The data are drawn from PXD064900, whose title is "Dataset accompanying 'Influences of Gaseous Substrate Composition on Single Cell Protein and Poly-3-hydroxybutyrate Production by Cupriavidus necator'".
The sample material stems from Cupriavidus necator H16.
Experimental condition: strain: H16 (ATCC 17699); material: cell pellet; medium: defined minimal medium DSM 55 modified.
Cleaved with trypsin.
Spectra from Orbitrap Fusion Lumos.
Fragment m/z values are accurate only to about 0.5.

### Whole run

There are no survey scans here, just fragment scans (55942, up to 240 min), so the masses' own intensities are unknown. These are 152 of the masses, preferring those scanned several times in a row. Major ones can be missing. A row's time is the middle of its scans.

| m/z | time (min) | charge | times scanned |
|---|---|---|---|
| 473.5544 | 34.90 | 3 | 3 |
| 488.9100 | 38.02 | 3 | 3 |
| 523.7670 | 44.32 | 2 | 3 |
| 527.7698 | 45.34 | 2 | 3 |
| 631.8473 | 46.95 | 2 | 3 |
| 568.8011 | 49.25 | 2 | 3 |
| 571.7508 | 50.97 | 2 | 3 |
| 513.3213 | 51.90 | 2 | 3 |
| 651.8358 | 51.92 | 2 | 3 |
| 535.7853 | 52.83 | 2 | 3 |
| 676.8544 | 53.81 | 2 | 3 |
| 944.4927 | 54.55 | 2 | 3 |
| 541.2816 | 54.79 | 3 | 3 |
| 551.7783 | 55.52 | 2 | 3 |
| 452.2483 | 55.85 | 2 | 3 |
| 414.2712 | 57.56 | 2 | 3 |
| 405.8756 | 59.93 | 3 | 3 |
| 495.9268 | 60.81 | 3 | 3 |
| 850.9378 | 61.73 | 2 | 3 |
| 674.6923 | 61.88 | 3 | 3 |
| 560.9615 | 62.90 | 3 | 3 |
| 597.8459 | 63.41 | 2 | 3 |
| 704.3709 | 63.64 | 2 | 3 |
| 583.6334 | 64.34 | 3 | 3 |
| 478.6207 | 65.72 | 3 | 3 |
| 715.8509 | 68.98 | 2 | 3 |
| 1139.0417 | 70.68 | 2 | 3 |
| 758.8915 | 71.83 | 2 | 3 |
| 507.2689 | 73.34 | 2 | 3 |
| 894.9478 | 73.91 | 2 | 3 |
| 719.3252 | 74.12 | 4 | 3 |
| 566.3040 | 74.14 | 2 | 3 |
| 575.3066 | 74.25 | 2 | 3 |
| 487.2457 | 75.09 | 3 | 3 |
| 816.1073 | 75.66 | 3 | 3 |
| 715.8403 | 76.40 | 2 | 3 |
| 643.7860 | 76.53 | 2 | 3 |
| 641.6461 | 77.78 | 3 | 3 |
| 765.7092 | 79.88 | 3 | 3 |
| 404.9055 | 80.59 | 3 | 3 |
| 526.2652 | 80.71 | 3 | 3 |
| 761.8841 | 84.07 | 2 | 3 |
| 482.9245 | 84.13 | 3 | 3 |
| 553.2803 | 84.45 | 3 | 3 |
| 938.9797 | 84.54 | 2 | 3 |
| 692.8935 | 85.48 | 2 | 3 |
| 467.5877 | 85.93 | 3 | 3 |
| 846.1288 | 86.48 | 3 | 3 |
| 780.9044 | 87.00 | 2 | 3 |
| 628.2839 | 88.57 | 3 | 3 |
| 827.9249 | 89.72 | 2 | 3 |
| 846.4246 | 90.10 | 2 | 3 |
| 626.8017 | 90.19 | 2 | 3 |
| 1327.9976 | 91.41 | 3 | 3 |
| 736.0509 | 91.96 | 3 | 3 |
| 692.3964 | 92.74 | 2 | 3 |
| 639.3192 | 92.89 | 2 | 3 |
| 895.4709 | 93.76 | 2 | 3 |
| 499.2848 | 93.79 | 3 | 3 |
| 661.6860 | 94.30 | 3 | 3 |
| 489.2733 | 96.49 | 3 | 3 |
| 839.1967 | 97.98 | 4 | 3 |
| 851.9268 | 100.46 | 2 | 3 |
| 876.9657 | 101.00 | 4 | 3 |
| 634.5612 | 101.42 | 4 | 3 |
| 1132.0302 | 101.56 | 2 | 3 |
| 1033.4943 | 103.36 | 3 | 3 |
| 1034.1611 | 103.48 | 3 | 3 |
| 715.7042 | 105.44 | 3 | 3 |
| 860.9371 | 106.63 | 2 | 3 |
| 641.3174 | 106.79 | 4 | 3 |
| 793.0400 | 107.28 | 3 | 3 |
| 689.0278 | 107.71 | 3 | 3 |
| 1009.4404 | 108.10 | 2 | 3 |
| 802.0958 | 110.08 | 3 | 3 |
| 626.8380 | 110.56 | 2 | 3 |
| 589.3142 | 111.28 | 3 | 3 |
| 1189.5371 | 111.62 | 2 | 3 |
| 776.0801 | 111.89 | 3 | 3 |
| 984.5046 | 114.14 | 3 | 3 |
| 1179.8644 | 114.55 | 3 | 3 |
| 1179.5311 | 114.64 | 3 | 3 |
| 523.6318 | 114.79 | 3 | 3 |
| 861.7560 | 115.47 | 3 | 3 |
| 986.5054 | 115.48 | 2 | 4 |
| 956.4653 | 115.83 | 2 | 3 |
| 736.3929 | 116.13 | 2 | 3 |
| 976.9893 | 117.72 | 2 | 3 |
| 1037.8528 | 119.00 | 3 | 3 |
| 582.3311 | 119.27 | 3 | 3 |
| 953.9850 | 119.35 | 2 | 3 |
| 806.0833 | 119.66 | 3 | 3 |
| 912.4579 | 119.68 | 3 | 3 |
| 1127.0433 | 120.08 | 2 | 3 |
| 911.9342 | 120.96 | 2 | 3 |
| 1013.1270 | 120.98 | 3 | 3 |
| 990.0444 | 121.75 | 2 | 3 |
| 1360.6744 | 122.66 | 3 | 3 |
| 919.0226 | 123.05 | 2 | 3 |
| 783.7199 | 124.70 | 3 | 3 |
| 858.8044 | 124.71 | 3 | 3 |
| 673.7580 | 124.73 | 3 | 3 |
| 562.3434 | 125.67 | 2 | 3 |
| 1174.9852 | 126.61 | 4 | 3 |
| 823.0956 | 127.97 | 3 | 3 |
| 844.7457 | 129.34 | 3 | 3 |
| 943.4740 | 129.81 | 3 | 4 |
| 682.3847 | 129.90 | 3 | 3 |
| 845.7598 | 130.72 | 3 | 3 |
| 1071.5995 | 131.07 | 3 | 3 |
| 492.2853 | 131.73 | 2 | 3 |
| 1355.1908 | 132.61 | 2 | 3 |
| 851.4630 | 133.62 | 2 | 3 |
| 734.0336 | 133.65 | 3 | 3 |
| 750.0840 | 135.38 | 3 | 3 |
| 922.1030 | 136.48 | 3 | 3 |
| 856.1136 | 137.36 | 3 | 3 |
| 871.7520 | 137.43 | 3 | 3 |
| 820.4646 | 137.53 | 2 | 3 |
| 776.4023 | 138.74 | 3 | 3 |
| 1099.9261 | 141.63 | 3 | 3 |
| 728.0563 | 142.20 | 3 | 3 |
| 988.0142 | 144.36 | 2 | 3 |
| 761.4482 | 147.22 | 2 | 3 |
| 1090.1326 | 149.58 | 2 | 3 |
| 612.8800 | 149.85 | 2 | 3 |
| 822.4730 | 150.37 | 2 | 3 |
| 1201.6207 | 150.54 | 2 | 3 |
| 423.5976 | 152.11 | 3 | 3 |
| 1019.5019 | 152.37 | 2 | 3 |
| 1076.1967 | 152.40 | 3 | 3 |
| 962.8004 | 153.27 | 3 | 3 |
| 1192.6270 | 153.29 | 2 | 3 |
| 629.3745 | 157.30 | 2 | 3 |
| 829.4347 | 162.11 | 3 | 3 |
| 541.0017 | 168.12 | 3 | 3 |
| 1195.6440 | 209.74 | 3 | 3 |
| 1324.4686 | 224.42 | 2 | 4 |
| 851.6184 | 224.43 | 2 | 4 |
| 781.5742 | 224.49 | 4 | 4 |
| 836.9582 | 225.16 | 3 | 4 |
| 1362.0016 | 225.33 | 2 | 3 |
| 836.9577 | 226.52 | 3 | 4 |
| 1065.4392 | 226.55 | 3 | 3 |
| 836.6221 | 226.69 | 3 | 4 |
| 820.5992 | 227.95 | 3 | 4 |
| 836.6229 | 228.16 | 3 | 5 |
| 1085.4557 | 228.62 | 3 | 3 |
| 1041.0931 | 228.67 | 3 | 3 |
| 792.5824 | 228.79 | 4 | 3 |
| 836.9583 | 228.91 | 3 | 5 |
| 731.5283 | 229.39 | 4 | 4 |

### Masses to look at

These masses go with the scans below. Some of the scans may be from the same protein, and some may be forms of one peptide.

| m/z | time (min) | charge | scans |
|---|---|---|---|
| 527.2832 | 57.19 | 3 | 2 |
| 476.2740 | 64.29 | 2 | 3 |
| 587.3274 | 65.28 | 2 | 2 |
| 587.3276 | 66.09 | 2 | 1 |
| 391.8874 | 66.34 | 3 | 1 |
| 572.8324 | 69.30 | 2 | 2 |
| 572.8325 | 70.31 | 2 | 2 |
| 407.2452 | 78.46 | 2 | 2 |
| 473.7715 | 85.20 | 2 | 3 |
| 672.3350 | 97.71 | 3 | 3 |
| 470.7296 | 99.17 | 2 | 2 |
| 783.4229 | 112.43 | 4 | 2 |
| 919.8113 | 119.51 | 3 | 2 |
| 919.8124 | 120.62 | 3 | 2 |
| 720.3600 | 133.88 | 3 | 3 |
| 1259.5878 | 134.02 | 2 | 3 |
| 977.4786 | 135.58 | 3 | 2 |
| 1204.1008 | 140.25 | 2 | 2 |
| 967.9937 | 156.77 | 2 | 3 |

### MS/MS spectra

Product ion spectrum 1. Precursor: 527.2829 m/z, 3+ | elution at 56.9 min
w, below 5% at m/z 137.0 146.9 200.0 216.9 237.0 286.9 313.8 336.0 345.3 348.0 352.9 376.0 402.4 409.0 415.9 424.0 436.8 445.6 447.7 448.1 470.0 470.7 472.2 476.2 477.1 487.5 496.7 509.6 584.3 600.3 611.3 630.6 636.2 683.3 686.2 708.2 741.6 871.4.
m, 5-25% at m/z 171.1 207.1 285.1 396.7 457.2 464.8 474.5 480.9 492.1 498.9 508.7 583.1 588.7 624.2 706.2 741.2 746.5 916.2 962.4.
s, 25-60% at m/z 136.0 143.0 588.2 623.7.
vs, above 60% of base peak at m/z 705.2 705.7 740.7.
Matched peaks: y(13)++ 705.2, y(14)++ 740.7, Y immonium 136.0, y(12)++ 623.7, y(11)++ 588.2, a(2) 143.0, y(9) 962.4, b(2) 171.1, y(5) 636.2, b(6)-H2O 600.3, y(3) 402.4
Suggested sequence: VAYAGRPTGAYAQVR (0.99)

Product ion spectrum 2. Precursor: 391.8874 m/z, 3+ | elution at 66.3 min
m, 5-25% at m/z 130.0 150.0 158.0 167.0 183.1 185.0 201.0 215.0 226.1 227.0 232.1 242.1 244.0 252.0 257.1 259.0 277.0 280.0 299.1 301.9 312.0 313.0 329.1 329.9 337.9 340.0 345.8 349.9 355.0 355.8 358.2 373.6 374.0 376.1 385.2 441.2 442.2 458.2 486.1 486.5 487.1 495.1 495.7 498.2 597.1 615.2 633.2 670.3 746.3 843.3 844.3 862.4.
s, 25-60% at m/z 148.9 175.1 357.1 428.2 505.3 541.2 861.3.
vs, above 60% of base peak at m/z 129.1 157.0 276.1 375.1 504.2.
Matched peaks: y(4) 504.2, y(3) 375.1, y(2) 276.1, y(1) 175.1, y(7) 861.3, b(4) 428.2, y(4) iso1 505.3, b(5) 541.2, y(2)-NH3 259.0, y(8)++ 495.1, y(7) iso1 862.4, y(6) 746.3, y(5) 633.2, y(3) iso1 376.1, b(6) 670.3, b(2) 185.0, y(6)++ 373.6, b(4)++ 215.0
Suggested sequence: ALKDLEEVTR (0.99)

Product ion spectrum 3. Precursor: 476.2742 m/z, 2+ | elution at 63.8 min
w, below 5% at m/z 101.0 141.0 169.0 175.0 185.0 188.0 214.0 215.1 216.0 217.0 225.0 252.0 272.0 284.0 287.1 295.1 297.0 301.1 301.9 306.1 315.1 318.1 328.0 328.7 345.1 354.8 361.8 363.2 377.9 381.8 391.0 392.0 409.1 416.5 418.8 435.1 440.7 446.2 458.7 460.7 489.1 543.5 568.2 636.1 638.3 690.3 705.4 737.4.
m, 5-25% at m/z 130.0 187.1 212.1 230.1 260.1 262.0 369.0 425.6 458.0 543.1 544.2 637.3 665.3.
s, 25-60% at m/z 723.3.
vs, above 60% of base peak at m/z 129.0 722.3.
Matched peaks: y(6) 722.3, y(6) iso1 723.3, y(5) 665.3, b(2) 230.1, b(2)-H2O 212.1, b(3) 287.1, y(1) 175.0, y(4) 568.2
Suggested sequence: TKGPVFFR (0.70)

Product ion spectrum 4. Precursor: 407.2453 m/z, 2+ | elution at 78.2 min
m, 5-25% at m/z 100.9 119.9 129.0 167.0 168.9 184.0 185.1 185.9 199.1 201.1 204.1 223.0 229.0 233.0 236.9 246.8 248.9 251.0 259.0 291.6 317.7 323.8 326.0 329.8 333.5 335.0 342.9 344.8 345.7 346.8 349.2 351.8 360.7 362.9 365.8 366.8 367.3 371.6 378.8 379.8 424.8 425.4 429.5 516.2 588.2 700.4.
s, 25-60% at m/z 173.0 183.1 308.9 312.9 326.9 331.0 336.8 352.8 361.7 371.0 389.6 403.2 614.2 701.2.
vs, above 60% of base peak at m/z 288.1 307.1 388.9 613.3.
Matched peaks: y(2) 288.1, y(5) 613.3, y(5)++ 307.1, y(3) 403.2, a(2) 173.0, b(2)-H2O 183.1, y(5) iso1 614.2, y(6) 700.4, b(2) 201.1, y(4) 516.2
Suggested sequence: LSPLDIR (0.70)

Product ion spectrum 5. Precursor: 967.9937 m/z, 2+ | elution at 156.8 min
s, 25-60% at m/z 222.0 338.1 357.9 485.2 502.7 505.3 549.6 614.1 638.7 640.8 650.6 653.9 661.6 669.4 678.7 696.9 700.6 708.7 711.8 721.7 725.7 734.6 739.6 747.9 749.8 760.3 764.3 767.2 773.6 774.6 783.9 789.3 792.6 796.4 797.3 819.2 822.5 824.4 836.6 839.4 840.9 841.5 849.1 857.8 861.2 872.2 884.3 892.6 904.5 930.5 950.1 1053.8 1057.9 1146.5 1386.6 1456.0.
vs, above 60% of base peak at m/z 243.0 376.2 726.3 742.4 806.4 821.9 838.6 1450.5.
Matched peaks: b(2) 243.0, y(14) 1450.5, y(4) 376.2, b(3)-H2O 338.1, b(4) 485.2
Suggested sequence: ELLEPM(+15.99)VADLFDAVATGK (0.60)

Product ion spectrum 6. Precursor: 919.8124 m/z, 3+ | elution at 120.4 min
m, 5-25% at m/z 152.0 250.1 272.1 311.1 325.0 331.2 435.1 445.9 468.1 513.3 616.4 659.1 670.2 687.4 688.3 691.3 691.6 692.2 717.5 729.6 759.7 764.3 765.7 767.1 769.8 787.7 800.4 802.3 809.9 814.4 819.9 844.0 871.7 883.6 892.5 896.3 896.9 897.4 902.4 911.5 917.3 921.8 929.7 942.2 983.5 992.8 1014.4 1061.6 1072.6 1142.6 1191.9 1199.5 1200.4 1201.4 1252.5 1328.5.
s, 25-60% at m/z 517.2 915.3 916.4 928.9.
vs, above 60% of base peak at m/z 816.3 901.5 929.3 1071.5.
Matched peaks: b(8) 901.5, y(20)++ 929.3, y(11) 1071.5, y(8) 816.3, y(9) 915.3, y(5) 517.2, y(9) iso1 916.4, y(12) 1142.6, y(14) or y(27)++ 1328.5, y(7) 687.4, b(8) iso1 902.4, y(13) 1199.5, y(3) 331.2, y(13) iso1 1200.4, b(3) 272.1, y(7) iso1 688.3, y(10) 1014.4, y(16)++ 767.1, y(7)-NH3 670.2, y(6) 616.4, b(4) 435.1, b(6) 691.3, y(11) iso1 1072.6, b(17)++ 844.0, b(19)++ 921.8
Suggested sequence: TGLYKQPLPGGLGM(+15.99)EGAGVVEAVGEGVR (0.99)

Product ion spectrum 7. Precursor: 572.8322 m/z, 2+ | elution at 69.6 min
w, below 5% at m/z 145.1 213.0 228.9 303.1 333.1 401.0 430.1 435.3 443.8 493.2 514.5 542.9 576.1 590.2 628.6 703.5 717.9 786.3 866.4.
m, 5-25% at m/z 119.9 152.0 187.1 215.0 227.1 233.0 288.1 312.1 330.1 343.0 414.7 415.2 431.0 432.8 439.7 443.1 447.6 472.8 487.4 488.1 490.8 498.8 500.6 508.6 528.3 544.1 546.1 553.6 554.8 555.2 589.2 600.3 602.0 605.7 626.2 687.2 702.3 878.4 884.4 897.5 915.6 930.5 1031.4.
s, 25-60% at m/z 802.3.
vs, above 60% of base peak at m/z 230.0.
Matched peaks: y(2) or b(2) 230.0, b(8) 802.3, b(9) or y(9) 915.6, y(3) 343.0, a(3) 303.1
Suggested sequence: KTTGSTILLPN (0.90)

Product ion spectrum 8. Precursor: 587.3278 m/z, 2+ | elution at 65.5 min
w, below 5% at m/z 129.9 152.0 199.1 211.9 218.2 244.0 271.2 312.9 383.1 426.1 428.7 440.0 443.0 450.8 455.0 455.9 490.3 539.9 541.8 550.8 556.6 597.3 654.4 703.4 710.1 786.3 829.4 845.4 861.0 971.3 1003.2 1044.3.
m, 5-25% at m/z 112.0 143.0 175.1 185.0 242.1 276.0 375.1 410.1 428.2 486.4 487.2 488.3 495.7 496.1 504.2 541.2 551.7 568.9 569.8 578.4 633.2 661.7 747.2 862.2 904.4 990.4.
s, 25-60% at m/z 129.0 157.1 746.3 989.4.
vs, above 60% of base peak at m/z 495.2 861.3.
The same neutral mass as scan 2, in a different charge state. Shared peaks include that scan's y(1), y(2), y(3), y(4), y(5), y(6), y(7) and y(8)++.
Matched peaks: y(7) 861.3, y(8)++ 495.2, y(6) 746.3, y(8) 989.4, a(2) or y(1)-H2O 157.1, y(5) 633.2, b(2) 185.0, y(9)++ 551.7, b(4) 428.2, y(7) iso1 862.2, y(4) 504.2, y(8) iso1 990.4, p-H2O++ 578.4, y(2) 276.0, y(3) 375.1, y(1) 175.1, y(4)-NH3 487.2, b(4)-H2O 410.1, b(5) 541.2, y(6) iso1 747.2
Suggested sequence: ALKDLEEVTR (0.99)

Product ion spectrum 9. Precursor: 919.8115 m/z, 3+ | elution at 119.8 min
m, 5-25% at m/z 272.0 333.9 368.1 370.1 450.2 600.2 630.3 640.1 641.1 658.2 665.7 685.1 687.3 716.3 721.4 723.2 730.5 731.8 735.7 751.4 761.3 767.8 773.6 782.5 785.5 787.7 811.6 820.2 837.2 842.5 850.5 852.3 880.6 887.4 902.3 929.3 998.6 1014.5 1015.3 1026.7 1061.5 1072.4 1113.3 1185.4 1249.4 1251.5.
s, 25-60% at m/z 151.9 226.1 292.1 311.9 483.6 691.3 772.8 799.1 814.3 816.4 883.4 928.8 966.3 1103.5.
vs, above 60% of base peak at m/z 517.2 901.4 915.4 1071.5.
The same precursor as scan 6. Shared peaks include that scan's b(6), b(8), y(5), y(7), y(8), y(9), y(10) and y(11).
Matched peaks: y(11) 1071.5, y(5) 517.2, y(9) 915.4, b(8) 901.4, y(8) 816.4, b(6) 691.3, y(20)++ 928.8, b(8)-H2O 883.4, y(11) iso1 1072.4, y(7) 687.3, b(3) 272.0, y(18)++ 852.3, y(19)++ 880.6, b(8) iso1 902.3, y(10) 1014.5, y(13)++ 600.2, b(9) 998.6
Suggested sequence: TGLYKQPLPGGLGM(+15.99)EGAGVVEAVGEGVR (0.90)

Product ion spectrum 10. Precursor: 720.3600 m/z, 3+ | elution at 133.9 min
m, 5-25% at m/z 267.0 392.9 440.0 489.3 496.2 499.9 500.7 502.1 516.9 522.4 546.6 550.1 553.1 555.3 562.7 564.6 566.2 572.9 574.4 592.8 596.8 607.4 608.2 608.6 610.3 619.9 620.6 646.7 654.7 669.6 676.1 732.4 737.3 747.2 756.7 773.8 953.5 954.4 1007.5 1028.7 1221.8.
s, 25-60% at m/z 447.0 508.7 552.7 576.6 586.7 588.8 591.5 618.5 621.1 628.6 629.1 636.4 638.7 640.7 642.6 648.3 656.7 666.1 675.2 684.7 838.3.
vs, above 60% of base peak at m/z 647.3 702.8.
Matched peaks: b(6) 647.3, b(13)-H2O++ 702.8, y(6) 666.1, y(8) 838.3, y(11)++ 591.5, y(4) 496.2, y(7) 737.3, y(14)++ 756.7, b(14)++ 747.2, y(5) 553.1, y(9) 953.5, b(2) 267.0
Suggested sequence: HEGPLLPSFDLDTALGGYEK (0.99)

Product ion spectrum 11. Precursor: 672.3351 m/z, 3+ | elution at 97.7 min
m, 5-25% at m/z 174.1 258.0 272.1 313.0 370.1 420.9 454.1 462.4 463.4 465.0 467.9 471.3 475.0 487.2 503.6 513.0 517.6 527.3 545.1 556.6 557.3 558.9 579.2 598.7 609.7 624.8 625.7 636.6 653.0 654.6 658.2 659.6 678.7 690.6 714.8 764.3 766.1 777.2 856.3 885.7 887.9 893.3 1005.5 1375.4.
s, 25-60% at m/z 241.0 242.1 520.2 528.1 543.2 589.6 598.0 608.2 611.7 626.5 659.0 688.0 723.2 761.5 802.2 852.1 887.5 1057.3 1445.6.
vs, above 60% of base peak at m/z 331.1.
Matched peaks: y(3) 331.1, b(3) 242.1, y(13)++ 723.2, y(12)++ 688.0, y(16)++ 852.1, y(5) 543.2, y(9) 1057.3, y(13) 1445.6, y(17)++ 887.5, y(5)++ 272.1, b(6) 471.3, y(12)-H2O++ 678.7
Suggested sequence: AAVATGVAGLFM(+15.99)ETHPDPSK (0.90)

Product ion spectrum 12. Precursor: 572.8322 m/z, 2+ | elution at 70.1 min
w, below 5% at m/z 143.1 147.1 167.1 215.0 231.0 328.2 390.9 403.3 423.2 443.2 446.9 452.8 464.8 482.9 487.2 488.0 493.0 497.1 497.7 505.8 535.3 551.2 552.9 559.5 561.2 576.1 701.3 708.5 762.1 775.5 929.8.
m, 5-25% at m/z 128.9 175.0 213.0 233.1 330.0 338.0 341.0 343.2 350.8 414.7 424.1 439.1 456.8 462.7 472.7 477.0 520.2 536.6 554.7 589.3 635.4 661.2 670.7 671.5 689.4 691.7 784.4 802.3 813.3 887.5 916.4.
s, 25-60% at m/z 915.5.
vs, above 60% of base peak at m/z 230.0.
Matched peaks: y(2) 230.0, y(9) 915.5, b(8) 802.3, b(2)-NH3 or y(2)-NH3 213.0, a(9) 887.5, y(3) 343.2, y(9) iso1 916.4, b(7) 689.4, b(8)-H2O 784.4
Suggested sequence: KTTGSTILLPN (0.99)

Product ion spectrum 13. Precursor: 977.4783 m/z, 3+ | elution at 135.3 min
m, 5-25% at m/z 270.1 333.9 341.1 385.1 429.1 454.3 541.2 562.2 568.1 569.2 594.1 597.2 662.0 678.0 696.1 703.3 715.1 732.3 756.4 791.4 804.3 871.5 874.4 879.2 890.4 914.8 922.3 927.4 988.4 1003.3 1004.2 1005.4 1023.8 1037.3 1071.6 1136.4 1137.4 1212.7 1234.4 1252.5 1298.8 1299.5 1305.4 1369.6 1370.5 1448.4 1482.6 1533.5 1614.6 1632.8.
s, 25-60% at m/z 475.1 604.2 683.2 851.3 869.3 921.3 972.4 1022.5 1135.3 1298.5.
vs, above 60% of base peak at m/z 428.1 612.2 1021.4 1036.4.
Matched peaks: y(9) 1036.4, b(11) 1021.4, y(8) 921.3, b(9) 851.3, y(11) 1298.5, b(11) iso1 1022.5, b(7) 683.2, y(5) 604.2, y(4) 475.1, y(10) 1135.3, y(13) 1482.6, b(4) 385.1, b(6) 569.2, b(10)-H2O 890.4, a(6) 541.2, y(10) iso1 1136.4, y(12) or b(27)-H2O++ 1369.6, b(15) 1448.4, b(17) 1632.8, y(9) iso1 1037.3, y(6) 703.3, y(8) iso1 922.3
Suggested sequence: SPAEIANPAGLPSQDIAYVDAM(+15.99)VESNVR (0.99)

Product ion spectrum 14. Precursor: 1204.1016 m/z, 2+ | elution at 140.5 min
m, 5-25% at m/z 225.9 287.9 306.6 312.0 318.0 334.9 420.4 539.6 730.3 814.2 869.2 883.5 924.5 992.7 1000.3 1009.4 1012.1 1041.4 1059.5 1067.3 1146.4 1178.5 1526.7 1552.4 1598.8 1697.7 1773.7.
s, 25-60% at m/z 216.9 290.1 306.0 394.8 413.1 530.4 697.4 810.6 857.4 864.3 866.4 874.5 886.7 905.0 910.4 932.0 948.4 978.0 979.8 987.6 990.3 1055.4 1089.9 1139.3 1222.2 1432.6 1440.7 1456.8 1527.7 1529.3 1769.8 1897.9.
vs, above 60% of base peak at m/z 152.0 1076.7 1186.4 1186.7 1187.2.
Matched peaks: y(11) 1186.7, b(9)-NH3 864.3, y(10) 1089.9, b(8) 810.6, b(3) 306.0, y(5) 530.4, y(19)-H2O 1897.9, y(3) 318.0, y(15) 1526.7, y(9) 992.7, y(7) 730.3, b(18)-NH3 1773.7
Suggested sequence: GTM(+15.99)VSFGNASGPVPPFDLSVLGNK (0.90)

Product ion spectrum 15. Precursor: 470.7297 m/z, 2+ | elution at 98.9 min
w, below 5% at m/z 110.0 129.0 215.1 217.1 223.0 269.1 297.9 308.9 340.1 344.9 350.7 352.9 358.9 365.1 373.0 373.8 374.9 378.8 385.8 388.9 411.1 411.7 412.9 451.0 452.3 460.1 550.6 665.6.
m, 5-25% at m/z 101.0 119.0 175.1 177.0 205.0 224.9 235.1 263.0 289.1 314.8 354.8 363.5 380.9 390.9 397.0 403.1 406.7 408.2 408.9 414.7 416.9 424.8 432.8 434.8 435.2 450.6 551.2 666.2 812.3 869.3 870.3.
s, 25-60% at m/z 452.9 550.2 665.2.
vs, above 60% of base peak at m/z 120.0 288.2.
Matched peaks: F immonium 120.0, y(2) 288.2, y(5) 665.2, y(4) 550.2, y(6) 812.3, y(7) 869.3, b(4) 390.9, y(3) 403.1, y(1) 175.1, y(7)++ 435.2, a(2) 101.0, y(7) iso1 870.3, b(4)-H2O 373.0, b(2) 129.0
Suggested sequence: AGFDFDIR (0.99)

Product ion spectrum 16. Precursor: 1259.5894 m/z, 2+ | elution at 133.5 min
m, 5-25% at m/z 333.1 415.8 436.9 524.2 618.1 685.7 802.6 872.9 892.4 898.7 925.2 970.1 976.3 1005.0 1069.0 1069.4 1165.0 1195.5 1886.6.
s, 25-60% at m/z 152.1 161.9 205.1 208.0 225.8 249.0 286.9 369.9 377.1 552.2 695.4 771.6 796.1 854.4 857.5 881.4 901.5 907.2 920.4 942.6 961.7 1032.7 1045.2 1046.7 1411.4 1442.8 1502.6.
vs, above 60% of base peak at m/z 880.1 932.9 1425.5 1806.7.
Matched peaks: no ion series assigned
Suggested sequence: no peptide assigned

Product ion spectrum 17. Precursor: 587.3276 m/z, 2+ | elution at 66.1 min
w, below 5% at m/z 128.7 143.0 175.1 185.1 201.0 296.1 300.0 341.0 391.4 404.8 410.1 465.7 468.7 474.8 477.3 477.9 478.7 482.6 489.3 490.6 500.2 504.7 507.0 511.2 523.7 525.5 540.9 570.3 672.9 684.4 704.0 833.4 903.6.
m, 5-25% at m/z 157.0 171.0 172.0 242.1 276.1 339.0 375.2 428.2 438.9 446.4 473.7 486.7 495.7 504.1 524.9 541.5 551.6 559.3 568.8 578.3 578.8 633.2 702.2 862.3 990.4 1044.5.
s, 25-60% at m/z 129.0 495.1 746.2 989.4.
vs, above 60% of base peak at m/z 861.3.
The same neutral mass as scan 2, at another charge and at about the same time. The peaks in common include scan 2's y(1), y(2), y(3), y(4), y(5), y(6), y(7) and y(8)++.
Matched peaks: y(7) 861.3, y(8)++ 495.1, y(8) 989.4, y(6) 746.2, y(5) 633.2, y(8)-H2O++ or y(8)-NH3++ 486.7, a(2) or y(1)-H2O 157.0, b(4) 428.2, y(9)++ 551.6, y(7) iso1 862.3, p-H2O++ 578.3, y(2) 276.1, y(8) iso1 990.4, y(3) 375.2, y(4) 504.1, b(3)-NH3 296.1, b(2) 185.1, b(4)-H2O 410.1, y(1) 175.1
Suggested sequence: ALKDLEEVTR (0.99)

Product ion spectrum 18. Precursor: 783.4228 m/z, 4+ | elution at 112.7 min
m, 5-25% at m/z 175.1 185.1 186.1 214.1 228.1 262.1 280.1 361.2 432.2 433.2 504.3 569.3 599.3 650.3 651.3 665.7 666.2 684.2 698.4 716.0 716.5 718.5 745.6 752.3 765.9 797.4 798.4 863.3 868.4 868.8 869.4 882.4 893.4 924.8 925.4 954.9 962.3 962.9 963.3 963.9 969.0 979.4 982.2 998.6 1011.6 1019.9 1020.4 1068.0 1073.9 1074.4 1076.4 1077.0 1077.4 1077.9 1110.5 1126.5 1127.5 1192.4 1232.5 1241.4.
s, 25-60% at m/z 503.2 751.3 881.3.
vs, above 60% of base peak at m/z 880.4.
Matched peaks: y(8) 880.4, y(7) 751.3, y(8) iso1 881.3, y(5) 503.2, y(4) 432.2, b(2) 228.1, y(7) iso1 752.3, y(6) 650.3, b(16)++ 869.4, y(1) 175.1, y(3) 361.2, y(10)-NH3 or b(20)++ 1076.4, y(6) iso1 651.3, b(8) 893.4, y(21)-H2O++ 1110.5, b(5) 569.3, y(9) 979.4, y(4) iso1 433.2, y(8)-NH3 863.3, y(2) 262.1, y(5) iso1 504.3
Suggested sequence: VKPPFPVQQGYLGKPTSVNNVETFAAVSR (0.99)

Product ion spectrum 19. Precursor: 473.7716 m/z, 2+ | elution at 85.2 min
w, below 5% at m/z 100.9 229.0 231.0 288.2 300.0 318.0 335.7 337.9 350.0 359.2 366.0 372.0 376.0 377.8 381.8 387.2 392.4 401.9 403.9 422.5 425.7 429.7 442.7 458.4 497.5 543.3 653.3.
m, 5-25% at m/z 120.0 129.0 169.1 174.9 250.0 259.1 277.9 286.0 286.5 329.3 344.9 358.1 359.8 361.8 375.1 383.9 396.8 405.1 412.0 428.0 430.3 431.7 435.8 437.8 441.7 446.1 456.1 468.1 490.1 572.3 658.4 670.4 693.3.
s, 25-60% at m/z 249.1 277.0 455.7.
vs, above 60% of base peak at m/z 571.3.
Matched peaks: y(5) 571.3, a(2) 249.1, b(2) 277.0, y(5)++ 286.0, y(3) 375.1, b(2)-H2O 259.1, y(4)-H2O or b(4)-NH3 456.1, b(3)-H2O or y(3)-NH3 358.1, y(1) 174.9, y(6) 670.4, F immonium 120.0, y(6)-NH3 653.3
Suggested sequence: EFVPVLSR (0.45)

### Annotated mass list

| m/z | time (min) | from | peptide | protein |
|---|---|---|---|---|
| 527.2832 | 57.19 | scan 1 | VAYAGRPTGAYAQVR | Quinone oxidoreductase (Q0KD42) |
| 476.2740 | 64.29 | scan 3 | TKGPVFFR (uncertain) | hoxF, if the peptide is right |
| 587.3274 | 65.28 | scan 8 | ALKDLEEVTR | hoxF |
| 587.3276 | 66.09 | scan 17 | ALKDLEEVTR | hoxF |
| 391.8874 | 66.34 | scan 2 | ALKDLEEVTR | hoxF |
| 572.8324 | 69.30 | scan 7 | KTTGSTILLPN | Quinone oxidoreductase (Q0KD42) |
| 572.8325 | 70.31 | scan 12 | KTTGSTILLPN | Quinone oxidoreductase (Q0KD42) |
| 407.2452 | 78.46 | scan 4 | LSPLDIR (uncertain) | hoxF, if the peptide is right |
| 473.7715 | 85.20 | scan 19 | EFVPVLSR (only a guess) | kdsA, if the peptide is right |
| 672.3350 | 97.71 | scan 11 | AAVATGVAGLFM(+15.99)ETHPDPSK | kdsA |
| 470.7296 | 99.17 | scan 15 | AGFDFDIR | hoxF |
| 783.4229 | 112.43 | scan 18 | VKPPFPVQQGYLGKPTSVNNVETFAAVSR | hoxF |
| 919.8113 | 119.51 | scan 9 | TGLYKQPLPGGLGM(+15.99)EGAGVVEAVGEGVR | Quinone oxidoreductase (Q0KD42) |
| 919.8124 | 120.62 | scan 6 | TGLYKQPLPGGLGM(+15.99)EGAGVVEAVGEGVR | Quinone oxidoreductase (Q0KD42) |
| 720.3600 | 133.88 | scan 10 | HEGPLLPSFDLDTALGGYEK | hoxF |
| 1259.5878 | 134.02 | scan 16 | unassigned | - |
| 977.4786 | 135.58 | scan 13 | SPAEIANPAGLPSQDIAYVDAM(+15.99)VESNVR | hoxF |
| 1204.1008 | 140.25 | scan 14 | GTM(+15.99)VSFGNASGPVPPFDLSVLGNK | Quinone oxidoreductase (Q0KD42) |
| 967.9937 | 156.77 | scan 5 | ELLEPM(+15.99)VADLFDAVATGK (uncertain) | Quinone oxidoreductase (Q0KD42), if the peptide is right |

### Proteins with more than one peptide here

- Scans 1, 6, 7, 9, 12 and 14: 4 peptides of Quinone oxidoreductase (H16_A0933, Q0KD42). These scans cover residues 49-76, 84-98, 232-255 and 315-325 of its 325 residues. Scan 5 may belong here too.
- Scans 2, 8, 10, 13, 15, 17 and 18: 5 peptides of NAD-reducing hydrogenase HoxS subunit alpha (hoxF, P22317). These scans cover residues 153-180, 321-328, 357-385 and 573-602 of its 602 residues. Scans 3 and 4 may belong here too.